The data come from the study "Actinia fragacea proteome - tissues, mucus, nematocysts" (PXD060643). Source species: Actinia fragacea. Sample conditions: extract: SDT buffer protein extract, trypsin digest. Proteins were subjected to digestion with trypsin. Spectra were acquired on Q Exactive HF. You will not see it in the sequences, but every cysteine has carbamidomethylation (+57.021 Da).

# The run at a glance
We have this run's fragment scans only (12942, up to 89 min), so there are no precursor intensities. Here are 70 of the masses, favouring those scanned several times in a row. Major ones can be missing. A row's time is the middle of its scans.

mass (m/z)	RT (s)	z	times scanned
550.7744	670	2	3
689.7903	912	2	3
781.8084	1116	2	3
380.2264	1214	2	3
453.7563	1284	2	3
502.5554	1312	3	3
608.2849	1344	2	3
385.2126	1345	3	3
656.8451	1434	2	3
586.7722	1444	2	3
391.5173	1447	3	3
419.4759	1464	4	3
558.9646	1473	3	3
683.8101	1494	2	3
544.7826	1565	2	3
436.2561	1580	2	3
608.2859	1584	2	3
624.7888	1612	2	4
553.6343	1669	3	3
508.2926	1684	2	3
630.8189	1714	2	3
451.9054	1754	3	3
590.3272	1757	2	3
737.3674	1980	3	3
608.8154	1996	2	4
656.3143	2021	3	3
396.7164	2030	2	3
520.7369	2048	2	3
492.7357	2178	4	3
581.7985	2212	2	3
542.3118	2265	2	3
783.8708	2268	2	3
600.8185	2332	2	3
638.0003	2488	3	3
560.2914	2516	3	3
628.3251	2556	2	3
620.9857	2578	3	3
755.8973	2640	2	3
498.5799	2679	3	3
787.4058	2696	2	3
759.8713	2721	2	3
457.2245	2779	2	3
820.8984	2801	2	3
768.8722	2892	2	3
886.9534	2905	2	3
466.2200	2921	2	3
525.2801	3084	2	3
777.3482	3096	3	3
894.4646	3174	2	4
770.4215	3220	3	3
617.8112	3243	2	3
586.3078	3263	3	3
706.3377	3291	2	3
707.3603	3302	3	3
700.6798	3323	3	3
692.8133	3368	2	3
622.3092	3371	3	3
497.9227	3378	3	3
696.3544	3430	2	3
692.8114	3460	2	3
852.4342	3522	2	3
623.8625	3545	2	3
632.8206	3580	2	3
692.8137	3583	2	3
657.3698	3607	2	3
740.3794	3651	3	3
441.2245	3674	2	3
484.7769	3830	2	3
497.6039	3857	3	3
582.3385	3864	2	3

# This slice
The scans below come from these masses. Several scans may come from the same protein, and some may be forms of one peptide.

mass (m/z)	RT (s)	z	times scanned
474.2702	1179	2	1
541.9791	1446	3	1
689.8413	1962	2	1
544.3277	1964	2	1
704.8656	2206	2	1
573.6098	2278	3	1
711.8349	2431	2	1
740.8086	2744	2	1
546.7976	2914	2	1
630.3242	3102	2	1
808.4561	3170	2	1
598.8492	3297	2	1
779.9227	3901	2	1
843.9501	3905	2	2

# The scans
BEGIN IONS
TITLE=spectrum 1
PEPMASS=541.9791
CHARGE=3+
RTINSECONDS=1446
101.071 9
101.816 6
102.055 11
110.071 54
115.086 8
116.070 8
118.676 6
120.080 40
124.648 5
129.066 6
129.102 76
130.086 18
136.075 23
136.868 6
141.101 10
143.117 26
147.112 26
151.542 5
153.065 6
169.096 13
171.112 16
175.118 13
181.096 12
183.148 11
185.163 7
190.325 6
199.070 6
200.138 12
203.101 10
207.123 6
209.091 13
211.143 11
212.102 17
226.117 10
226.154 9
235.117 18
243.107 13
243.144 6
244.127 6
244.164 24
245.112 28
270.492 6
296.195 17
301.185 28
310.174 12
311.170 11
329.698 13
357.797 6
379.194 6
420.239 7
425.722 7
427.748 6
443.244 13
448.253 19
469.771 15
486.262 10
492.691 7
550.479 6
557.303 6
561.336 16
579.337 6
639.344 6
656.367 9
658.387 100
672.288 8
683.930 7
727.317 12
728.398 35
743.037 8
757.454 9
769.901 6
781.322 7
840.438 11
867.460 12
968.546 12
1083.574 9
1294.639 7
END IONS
Proposed sequence: VANKKDPNVPLFGPK, probability 99%
From: Myophilin-like isoform X1 (LOC116302598, A0A6P8IMJ4, Actinia tenebrosa)
Fragment matches:
- y6, 658.387
- y1-H2O, 129.102
- imm(F), 120.080
- y3, 301.185
- a2, 143.117
- y1, 147.112
- y2, 244.164
- y4, 448.253
- y1-NH3, 130.086
- y5, 561.336
- b2, 171.112
- y6(2+), 329.698
- b8, 867.460
- y9, 968.546
- int. PNV, 311.170
- int. NKKD, 486.262
- y10, 1083.574
- b6, 656.367
- y2-H2O, 226.154
- y7, 757.454
- b8-NH3(2+), 425.722
- b6-NH3, 639.344

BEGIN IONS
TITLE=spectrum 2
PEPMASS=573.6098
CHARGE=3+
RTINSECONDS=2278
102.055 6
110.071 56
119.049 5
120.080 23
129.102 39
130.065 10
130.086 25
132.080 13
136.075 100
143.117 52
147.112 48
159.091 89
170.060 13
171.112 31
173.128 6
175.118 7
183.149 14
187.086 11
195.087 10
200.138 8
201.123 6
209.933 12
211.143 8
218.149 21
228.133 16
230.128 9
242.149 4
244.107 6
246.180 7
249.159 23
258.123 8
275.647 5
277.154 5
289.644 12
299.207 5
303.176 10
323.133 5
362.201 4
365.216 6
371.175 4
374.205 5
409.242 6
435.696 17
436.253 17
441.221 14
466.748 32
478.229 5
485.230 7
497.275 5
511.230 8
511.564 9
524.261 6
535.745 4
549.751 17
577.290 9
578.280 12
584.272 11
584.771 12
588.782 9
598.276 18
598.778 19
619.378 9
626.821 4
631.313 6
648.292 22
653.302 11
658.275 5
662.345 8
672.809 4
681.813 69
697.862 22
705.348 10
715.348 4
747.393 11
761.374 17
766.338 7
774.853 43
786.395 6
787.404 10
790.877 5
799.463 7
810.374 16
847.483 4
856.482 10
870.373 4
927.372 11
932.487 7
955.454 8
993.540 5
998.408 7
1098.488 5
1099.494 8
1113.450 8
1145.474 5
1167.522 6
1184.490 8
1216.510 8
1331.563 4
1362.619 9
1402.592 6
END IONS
Proposed sequence: VAWGEEDARPGDAFAK, probability 99%
From: Myophilin-like isoform X1 (LOC116302598, A0A6P8IMJ4, Actinia tenebrosa)
Fragment matches:
- imm(W), 159.091
- y13(2+), 681.813
- a2, 143.117
- y1, 147.112
- y14(2+), 774.853
- y1-H2O, 129.102
- y9(2+), 466.748
- b2, 171.112
- y1-NH3, 130.086
- imm(F), 120.080
- y2, 218.149
- y4, 436.253
- y15(2+), 810.374
- b11(2+), 584.771
- y12(2+), 653.302
- y7, 705.348
- y11(2+), 588.782
- y13, 1362.619
- y2-H2O, 200.138
- y9, 932.487
- y14-NH3(2+), 766.338
- y10(2+), 524.261
- imm(E), 102.055
- y3, 365.216
- y2-NH3, 201.123
- y13-H2O(2+), 672.809

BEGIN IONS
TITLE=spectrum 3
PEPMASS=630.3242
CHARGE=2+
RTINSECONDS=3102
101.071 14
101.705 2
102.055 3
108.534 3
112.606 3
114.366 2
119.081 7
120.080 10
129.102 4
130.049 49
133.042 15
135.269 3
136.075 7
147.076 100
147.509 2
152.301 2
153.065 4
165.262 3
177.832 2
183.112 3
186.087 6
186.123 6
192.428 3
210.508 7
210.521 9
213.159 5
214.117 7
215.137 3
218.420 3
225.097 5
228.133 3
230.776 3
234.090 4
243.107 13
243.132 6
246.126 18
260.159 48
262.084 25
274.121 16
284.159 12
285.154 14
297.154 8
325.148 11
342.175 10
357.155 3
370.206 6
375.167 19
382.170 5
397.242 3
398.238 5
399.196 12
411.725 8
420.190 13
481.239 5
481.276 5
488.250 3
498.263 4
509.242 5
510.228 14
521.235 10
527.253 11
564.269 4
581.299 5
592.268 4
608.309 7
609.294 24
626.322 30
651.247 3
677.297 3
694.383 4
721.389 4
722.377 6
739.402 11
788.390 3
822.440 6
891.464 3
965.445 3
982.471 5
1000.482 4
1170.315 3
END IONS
Proposed sequence: QNVGQVITCLQ, probability 99%
From: Myophilin-like isoform X1 (LOC116302598, A0A6P8IMJ4, Actinia tenebrosa)
Fragment matches:
- y1, 147.076
- y1-NH3, 130.049
- y2, 260.159
- b6, 626.322
- int. TC, 262.084
- b6-NH3, 609.294
- int. ITC, 375.167
- int. CL-CO, 246.126
- int. CL, 274.121
- imm(C(cam)), 133.042
- b5-NH3, 510.228
- a1, 101.071
- int. VGQ, 285.154
- y3, 420.190
- b2, 243.107
- b4, 399.196
- b3-NH3, 325.148
- b7, 739.402
- b5, 527.253
- y4, 521.235
- b3, 342.175
- b6-H2O, 608.309
- int. NV, 214.117
- b7-NH3, 722.377
- y2-NH3, 243.132
- int. NV-CO, 186.123
- int. GQ, 186.087
- b8-H2O, 822.440
- b5-H2O, 509.242
- b4-NH3, 382.170
- b9-H2O, 982.471
- b2-H2O, 225.097
- int. VI, 213.159
- int. GQVI, 398.238
- b9, 1000.482
- int. TC-CO, 234.090
- b7-H2O, 721.389
- int. QV, 228.133
- int. ITC-H2O, 357.155
- int. IT, 215.137
- int. ITCL, 488.250

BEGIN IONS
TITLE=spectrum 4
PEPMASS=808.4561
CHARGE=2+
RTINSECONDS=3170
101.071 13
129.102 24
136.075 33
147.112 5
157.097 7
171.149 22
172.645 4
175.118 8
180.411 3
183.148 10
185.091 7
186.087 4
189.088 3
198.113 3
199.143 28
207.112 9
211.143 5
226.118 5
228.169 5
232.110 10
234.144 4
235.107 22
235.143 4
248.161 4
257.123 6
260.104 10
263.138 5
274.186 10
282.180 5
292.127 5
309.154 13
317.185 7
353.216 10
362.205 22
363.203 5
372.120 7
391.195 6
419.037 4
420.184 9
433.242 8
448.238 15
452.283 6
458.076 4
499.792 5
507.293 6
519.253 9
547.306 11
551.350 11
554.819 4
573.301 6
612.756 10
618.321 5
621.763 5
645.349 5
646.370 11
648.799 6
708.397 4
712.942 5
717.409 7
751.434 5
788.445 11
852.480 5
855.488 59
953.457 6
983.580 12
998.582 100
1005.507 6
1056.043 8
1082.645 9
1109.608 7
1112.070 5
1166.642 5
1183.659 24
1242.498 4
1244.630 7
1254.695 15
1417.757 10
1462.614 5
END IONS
Proposed sequence: VVYAGQPIAAVVAETK, probability 99%
From: Xanthine dehydrogenase/oxidase-like isoform X1 (LOC116306789, A0A6P8IZV5, Actinia tenebrosa)
Fragment matches:
- y10, 998.582
- imm(Y), 136.075
- b2, 199.143
- y1-H2O, 129.102
- y12, 1183.659
- int. YA, 235.107
- a2, 171.149
- b3, 362.205
- y4, 448.238
- y13, 1254.695
- imm(Q), 101.071
- y5, 547.306
- y6, 646.370
- y8, 788.445
- int. PIAAVV, 551.350
- int. PI-CO, 183.148
- y14, 1417.757
- int. PIAA, 353.216
- int. YAGQ, 420.184
- int. YA-CO, 207.112
- b4, 433.242
- y7, 717.409
- y11-NH3, 1109.608
- int. AGQ, 257.123
- int. PIAAV, 452.283
- int. VYAG, 391.195
- int. VY, 263.138
- b6, 618.321
- y12-NH3, 1166.642
- int. PIA, 282.180
- int. QP, 226.118
- y1, 147.112
- y10(2+), 499.792
- int. YAG, 292.127
- int. PI, 211.143
- y11-H2O(2+), 554.819
- y2, 248.161
- int. VY-CO, 235.143
- int. GQ, 186.087

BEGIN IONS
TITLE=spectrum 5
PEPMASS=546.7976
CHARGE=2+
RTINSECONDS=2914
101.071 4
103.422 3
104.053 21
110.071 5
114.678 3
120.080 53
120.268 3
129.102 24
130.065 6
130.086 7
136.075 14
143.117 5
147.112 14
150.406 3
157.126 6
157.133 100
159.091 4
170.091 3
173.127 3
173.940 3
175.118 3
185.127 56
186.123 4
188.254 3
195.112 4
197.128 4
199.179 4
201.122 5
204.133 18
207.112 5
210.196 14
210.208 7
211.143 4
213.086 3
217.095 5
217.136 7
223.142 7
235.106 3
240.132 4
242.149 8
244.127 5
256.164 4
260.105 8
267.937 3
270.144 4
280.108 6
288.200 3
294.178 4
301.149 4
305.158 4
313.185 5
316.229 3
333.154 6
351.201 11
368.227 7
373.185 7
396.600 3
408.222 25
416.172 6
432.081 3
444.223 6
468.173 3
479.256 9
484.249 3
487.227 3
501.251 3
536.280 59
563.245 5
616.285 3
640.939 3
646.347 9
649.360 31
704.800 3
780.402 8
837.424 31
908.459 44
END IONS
Proposed sequence: ALAGMIGAGFGK, probability 99%
From: Xanthine dehydrogenase/oxidase-like isoform X1 (LOC116306789, A0A6P8IZV5, Actinia tenebrosa)
Fragment matches:
- a2, 157.133
- y6, 536.280
- b2, 185.127
- imm(F), 120.080
- y10, 908.459
- y9, 837.424
- y7, 649.360
- y4, 408.222
- y1-H2O, 129.102
- imm(M), 104.053
- y2, 204.133
- y1, 147.112
- y3, 351.201
- y5, 479.256
- int. AGM, 260.105
- y8, 780.402
- int. LAG, 242.149
- int. LAGM, 373.185
- y1-NH3, 130.086
- int. GAGF, 333.154
- b5, 444.223
- b4, 313.185
- b3, 256.164
- y2-H2O, 186.123

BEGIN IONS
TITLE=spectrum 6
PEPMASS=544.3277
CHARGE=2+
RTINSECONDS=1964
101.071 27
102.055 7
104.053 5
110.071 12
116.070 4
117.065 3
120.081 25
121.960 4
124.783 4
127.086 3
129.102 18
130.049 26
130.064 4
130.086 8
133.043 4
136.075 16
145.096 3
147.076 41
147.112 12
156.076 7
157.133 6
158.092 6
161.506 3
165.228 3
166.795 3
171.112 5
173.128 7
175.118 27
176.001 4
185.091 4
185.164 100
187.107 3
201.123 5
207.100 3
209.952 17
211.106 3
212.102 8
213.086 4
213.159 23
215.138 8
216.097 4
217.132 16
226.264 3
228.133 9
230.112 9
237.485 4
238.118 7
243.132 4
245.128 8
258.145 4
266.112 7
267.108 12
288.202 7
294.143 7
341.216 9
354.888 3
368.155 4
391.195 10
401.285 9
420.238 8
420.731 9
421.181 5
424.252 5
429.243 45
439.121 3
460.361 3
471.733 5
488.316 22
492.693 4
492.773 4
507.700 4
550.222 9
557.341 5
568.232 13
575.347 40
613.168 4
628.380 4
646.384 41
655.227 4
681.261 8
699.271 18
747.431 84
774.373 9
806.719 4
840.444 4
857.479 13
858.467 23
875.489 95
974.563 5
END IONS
Proposed sequence: LVQTASSLIR, probability 99%
From: Adhesion G protein-coupled receptor B2-like isoform X1 (LOC116303512, A0A6P8IPX3, Actinia tenebrosa)
Fragment matches:
- a2, 185.164
- y8, 875.489
- y7, 747.431
- y8-H2O(2+), 429.243
- y6, 646.384
- y5, 575.347
- imm(Q), 101.071
- y1, 175.118
- y8-NH3, 858.467
- b2, 213.159
- y4, 488.316
- y8-H2O, 857.479
- b3, 341.216
- int. QT, 230.112
- y3, 401.285
- int. VQ, 228.133
- int. QT-H2O, 212.102
- int. SL-CO, 173.128
- y2, 288.202
- y1-NH3, 158.092
- int. SL, 201.123
- y9, 974.563
- y5-H2O, 557.341
- b4-H2O, 424.252

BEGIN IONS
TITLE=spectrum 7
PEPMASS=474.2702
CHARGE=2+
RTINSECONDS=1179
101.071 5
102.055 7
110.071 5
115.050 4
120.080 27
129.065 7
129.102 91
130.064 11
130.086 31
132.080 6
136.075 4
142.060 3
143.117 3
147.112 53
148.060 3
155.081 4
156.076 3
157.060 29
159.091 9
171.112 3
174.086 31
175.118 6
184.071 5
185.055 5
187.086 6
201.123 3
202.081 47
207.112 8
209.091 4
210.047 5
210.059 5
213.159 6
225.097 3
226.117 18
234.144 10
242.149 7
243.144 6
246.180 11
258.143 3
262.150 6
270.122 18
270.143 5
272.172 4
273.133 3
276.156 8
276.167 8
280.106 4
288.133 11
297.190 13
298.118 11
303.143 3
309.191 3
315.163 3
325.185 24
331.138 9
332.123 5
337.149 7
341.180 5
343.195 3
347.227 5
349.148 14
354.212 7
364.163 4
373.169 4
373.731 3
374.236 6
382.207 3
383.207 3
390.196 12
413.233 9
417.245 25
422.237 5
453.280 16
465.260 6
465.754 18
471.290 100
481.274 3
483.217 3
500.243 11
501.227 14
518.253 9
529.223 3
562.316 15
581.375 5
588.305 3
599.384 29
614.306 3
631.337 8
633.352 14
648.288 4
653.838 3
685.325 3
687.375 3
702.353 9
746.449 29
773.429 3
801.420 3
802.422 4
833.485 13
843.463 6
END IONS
Proposed sequence: NSFKPGAVK, probability 99%
From: Myophilin-like isoform X1 (LOC116302598, A0A6P8IMJ4, Actinia tenebrosa)
Fragment matches:
- y5, 471.290
- y1-H2O, 129.102
- y1, 147.112
- b2, 202.081
- a2, 174.086
- y1-NH3, 130.086
- y6, 599.384
- y7, 746.449
- imm(F), 120.080
- y8(2+), 417.245
- int. PGAV, 325.185
- int. PGA, 226.117
- parent-NH3(2+), 465.754
- b3, 349.148
- y8, 833.485
- y2, 246.180
- b7, 702.353
- b3-H2O, 331.138
- int. FK, 276.167
- int. GA, 129.065
- int. KPGA, 354.212
- y4, 374.236
- parent-H2O(2+), 465.260
- b2-H2O, 184.071
- int. GA-CO, 101.071
- b3-NH3, 332.123
- b2-NH3, 185.055
- int. PG, 155.081
- int. AV-CO, 143.117
- y7(2+), 373.731
- b7-NH3, 685.325
- int. AV, 171.112
- b8, 801.420
- a8, 773.429

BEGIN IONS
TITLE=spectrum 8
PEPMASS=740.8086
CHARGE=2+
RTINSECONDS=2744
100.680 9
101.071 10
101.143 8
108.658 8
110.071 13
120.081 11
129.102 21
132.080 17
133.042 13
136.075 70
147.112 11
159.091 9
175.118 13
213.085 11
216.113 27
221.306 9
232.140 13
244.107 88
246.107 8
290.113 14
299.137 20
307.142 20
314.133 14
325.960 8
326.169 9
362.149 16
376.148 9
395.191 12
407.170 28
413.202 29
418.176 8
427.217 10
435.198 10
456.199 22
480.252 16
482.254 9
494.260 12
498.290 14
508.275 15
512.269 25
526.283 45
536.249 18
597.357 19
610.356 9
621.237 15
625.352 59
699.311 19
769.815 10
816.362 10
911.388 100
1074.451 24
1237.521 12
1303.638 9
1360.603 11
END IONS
Proposed sequence: GWYYPDYTQCK, probability 90%
From: Adhesion G protein-coupled receptor B2-like isoform X1 (LOC116303512, A0A6P8IPX3, Actinia tenebrosa)
Fragment matches:
- y7, 911.388
- b2, 244.107
- imm(Y), 136.075
- b3, 407.170
- a2, 216.113
- y8, 1074.451
- y7(2+), 456.199
- y1-H2O, 129.102
- y2, 307.142
- y5, 699.311
- y4, 536.249
- y2-NH3, 290.113
- imm(C(cam)), 133.042
- y9, 1237.521
- y1, 147.112
- int. PD, 213.085
- imm(Q), 101.071
- y3, 435.198
- int. YPD, 376.148
- imm(W), 159.091
- y3-NH3, 418.176

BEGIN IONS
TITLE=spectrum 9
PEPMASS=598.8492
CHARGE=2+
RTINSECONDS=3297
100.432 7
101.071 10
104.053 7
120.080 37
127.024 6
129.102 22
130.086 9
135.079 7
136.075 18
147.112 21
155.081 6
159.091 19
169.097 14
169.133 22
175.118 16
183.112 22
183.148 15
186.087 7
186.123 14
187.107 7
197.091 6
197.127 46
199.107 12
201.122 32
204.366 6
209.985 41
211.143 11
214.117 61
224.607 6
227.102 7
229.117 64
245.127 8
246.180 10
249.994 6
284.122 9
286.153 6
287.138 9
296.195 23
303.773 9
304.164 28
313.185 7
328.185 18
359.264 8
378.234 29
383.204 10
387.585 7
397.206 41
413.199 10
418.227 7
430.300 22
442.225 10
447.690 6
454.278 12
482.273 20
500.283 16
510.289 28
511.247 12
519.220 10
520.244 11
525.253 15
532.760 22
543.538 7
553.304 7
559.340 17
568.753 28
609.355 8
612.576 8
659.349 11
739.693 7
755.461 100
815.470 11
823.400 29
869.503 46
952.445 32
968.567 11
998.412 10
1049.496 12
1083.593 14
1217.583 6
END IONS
Proposed sequence: LDVNPVEAIVK, probability 99%
From: Uncharacterized protein LOC116289900 (LOC116289900, A0A6P8HAR1, Actinia tenebrosa)
Fragment matches:
- y7, 755.461
- b2, 229.117
- y8, 869.503
- int. PVEA, 397.206
- a2, 201.122
- y7(2+), 378.234
- int. PVEAI, 510.289
- y1-H2O, 129.102
- y4, 430.300
- y1, 147.112
- b3, 328.185
- y5, 559.340
- y10, 1083.593
- y9, 968.567
- y2, 246.180
- b4, 442.225
- y1-NH3, 130.086
- y3, 359.264
- int. PVEAIV, 609.355

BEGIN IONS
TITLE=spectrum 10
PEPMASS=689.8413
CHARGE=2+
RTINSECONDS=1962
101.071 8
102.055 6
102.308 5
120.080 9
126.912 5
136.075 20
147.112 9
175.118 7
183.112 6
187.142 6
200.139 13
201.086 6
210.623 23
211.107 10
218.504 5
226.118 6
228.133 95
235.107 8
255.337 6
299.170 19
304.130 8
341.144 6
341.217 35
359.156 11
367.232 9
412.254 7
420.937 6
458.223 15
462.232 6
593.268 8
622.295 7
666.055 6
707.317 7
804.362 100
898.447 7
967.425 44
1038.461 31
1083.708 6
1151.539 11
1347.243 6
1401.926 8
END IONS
Proposed sequence: LNIAYPNTGCQK, probability 99%
From: 40S ribosomal protein S6 (LOC116294612, A0A6P8HP05, Actinia tenebrosa)
Fragment matches:
- y7, 804.362
- b2, 228.133
- y8, 967.425
- b3, 341.217
- y9, 1038.461
- imm(Y), 136.075
- int. NIA, 299.170
- a2, 200.139
- y10, 1151.539
- b2-NH3, 211.107
- y1, 147.112
- y5, 593.268
- int. AY, 235.107
- imm(Q), 101.071
- b4, 412.254
- y6, 707.317
- int. NIAY, 462.232

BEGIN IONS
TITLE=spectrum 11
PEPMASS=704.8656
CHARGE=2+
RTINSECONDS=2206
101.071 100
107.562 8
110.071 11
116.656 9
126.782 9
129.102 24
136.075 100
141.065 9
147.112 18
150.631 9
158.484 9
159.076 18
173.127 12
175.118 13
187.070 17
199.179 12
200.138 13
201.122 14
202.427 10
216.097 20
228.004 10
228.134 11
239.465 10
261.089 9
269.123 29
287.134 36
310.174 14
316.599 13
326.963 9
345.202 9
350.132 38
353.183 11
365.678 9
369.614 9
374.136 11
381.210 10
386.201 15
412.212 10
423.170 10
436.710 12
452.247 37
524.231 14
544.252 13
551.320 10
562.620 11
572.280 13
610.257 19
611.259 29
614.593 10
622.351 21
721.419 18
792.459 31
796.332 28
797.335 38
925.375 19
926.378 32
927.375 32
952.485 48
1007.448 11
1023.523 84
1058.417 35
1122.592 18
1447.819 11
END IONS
Proposed sequence: ASQVACAVAVAAYK, probability 99%
From: Xanthine dehydrogenase/oxidase-like isoform X1 (LOC116306789, A0A6P8IZV5, Actinia tenebrosa)
Fragment matches:
- imm(Y), 136.075
- imm(Q), 101.071
- y10, 1023.523
- y9, 952.485
- y4, 452.247
- b3, 287.134
- y8, 792.459
- b3-H2O, 269.123
- y1-H2O, 129.102
- y6, 622.351
- y7, 721.419
- y11, 1122.592
- y1, 147.112
- b2, 159.076
- b4, 386.201
- y2, 310.174
- y3, 381.210
- y5, 551.320
- b2-H2O, 141.065
Probably mixed in: GEYMEWSSCTR (2+), giving y1 175.118, b2 187.070, b3 350.132, y5 610.257, y6 796.332, y7 925.375

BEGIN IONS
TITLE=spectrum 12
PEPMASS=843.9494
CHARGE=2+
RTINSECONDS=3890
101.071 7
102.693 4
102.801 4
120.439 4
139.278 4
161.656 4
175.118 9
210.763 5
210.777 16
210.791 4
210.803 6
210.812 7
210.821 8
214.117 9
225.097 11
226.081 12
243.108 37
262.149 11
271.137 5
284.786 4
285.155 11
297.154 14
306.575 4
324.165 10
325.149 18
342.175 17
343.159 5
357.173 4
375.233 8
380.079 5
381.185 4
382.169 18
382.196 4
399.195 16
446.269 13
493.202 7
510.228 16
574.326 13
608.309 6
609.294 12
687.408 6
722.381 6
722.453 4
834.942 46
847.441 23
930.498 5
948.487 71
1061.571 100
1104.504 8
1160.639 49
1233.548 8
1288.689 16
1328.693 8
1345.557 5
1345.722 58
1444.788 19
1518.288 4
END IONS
Compared with scan 3, this peptide measures about 427.25 Da heavier. The peaks in common include scan 3's b2, b3 and b4. Shifted by that mass: scan 3's y1 to 574.326 (y5 here), y2 to 687.408 (y6 here), y3 to 847.441 (y7 here), y4 to 948.487 (y8 here).
Proposed sequence: QNVGQVITCLQALSR, probability 99%
From: Myophilin-like isoform X1 (LOC116302598, A0A6P8IMJ4, Actinia tenebrosa)
Fragment matches:
- y9, 1061.571
- y8, 948.487
- y12, 1345.722
- y10, 1160.639
- parent-H2O(2+), 834.942
- b2, 243.108
- y7, 847.441
- y13, 1444.788
- b4-NH3, 382.169
- b3-NH3, 325.149
- b3, 342.175
- b4, 399.195
- y11, 1288.689
- b5-NH3, 510.228
- y4, 446.269
- y5, 574.326
- b2-NH3, 226.081
- b6-NH3, 609.294
- b2-H2O, 225.097
- int. VGQ, 285.155
- y2, 262.149
- b3-H2O, 324.165
- int. NV, 214.117
- y1, 175.118
- y3, 375.233
- y12-NH3, 1328.693
- a1, 101.071
- b7-NH3, 722.381
- y6, 687.408
- b6-H2O, 608.309
- int. NVG, 271.137
- b4-H2O, 381.185

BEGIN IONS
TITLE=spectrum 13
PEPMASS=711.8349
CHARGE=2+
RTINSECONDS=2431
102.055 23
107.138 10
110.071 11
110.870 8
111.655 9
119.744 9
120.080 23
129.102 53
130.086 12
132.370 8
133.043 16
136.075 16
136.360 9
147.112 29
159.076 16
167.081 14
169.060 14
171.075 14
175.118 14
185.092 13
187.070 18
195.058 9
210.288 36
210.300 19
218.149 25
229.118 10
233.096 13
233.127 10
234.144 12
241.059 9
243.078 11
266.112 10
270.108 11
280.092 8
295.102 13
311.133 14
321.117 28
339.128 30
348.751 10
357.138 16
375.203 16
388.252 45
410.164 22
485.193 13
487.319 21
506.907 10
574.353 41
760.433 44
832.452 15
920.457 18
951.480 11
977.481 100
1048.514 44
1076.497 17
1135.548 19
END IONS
Proposed sequence: EGTSAGCWSVGLAK, probability 99%
From: Uncharacterized protein LOC116289900 (LOC116289900, A0A6P8HAR1, Actinia tenebrosa)
Fragment matches:
- y9, 977.481
- y1-H2O, 129.102
- y4, 388.252
- y10, 1048.514
- y7, 760.433
- y6, 574.353
- y1, 147.112
- y2, 218.149
- a1, 102.055
- y5, 487.319
- y11, 1135.548
- b2, 187.070
- y8, 920.457
- imm(C(cam)), 133.043
- b4-H2O, 357.138
- a2, 159.076
- b2-H2O, 169.060
- b6-H2O, 485.193
- y1-NH3, 130.086
- b3-H2O, 270.108

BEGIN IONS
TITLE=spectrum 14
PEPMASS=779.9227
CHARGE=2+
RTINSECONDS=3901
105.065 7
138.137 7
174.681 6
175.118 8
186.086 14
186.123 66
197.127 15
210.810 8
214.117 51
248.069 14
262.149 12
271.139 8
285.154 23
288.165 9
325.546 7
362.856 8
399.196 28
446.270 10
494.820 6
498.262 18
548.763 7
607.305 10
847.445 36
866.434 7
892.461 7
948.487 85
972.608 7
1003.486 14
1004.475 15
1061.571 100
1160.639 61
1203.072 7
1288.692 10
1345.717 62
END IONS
Against scan 12, the neutral mass is about 128.05 Da lighter. The peaks in common include that scan's y2, y4, y7, y8, y9, y10, y11 and y12. Moved by the same mass: scan 12's b3 to 214.117 (b2 here), b4 to 271.139 (b3 here).
Proposed sequence: NVGQVITCLQALSR, probability 99%
From: Myophilin-like isoform X1 (LOC116302598, A0A6P8IMJ4, Actinia tenebrosa)
Fragment matches:
- y9, 1061.571
- y8, 948.487
- a2, 186.123
- y12, 1345.717
- y10, 1160.639
- b2, 214.117
- y7, 847.445
- b4, 399.196
- int. VGQ, 285.154
- b5, 498.262
- int. GQ, 186.086
- y2, 262.149
- y4, 446.270
- y11, 1288.692
- y1, 175.118
- b3, 271.139

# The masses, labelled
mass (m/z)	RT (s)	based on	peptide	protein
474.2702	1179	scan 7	NSFKPGAVK	Myophilin-like isoform X1 (A0A6P8IMJ4)
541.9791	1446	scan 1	VANKKDPNVPLFGPK	Myophilin-like isoform X1 (A0A6P8IMJ4)
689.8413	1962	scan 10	LNIAYPNTGCQK	40S ribosomal protein S6 (A0A6P8HP05)
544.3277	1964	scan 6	LVQTASSLIR	Adhesion G protein-coupled receptor B2-like isoform X1 (A0A6P8IPX3)
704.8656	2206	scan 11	ASQVACAVAVAAYK	Xanthine dehydrogenase/oxidase-like isoform X1 (A0A6P8IZV5)
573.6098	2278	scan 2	VAWGEEDARPGDAFAK	Myophilin-like isoform X1 (A0A6P8IMJ4)
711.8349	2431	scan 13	EGTSAGCWSVGLAK	Uncharacterized protein LOC116289900 (A0A6P8HAR1)
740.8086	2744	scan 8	GWYYPDYTQCK	Adhesion G protein-coupled receptor B2-like isoform X1 (A0A6P8IPX3)
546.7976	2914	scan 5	ALAGMIGAGFGK	Xanthine dehydrogenase/oxidase-like isoform X1 (A0A6P8IZV5)
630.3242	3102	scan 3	QNVGQVITCLQ	Myophilin-like isoform X1 (A0A6P8IMJ4)
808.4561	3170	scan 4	VVYAGQPIAAVVAETK	Xanthine dehydrogenase/oxidase-like isoform X1 (A0A6P8IZV5)
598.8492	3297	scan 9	LDVNPVEAIVK	Uncharacterized protein LOC116289900 (A0A6P8HAR1)
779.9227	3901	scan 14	NVGQVITCLQALSR	Myophilin-like isoform X1 (A0A6P8IMJ4)
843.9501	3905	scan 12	QNVGQVITCLQALSR	Myophilin-like isoform X1 (A0A6P8IMJ4)

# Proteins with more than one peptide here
- Scans 1, 2, 3, 7, 12 and 14: 6 peptides of Myophilin-like isoform X1 (LOC116302598, A0A6P8IMJ4, Actinia tenebrosa). These scans cover residues 42-57, 70-78 and 120-149 of its 171 residues.
- Scans 4, 5 and 11: 3 peptides of Xanthine dehydrogenase/oxidase-like isoform X1 (LOC116306789, A0A6P8IZV5, Actinia tenebrosa). These scans cover residues 115-126, 507-522 and 651-664 of its 1163 residues.
- Scans 6 and 8: 2 peptides of Adhesion G protein-coupled receptor B2-like isoform X1 (LOC116303512, A0A6P8IPX3, Actinia tenebrosa). These scans cover residues 606-616 and 719-728 of its 1620 residues.
- Scans 9 and 13: 2 peptides of Uncharacterized protein LOC116289900 (LOC116289900, A0A6P8HAR1, Actinia tenebrosa). These scans cover residues 238-248 and 258-271 of its 334 residues.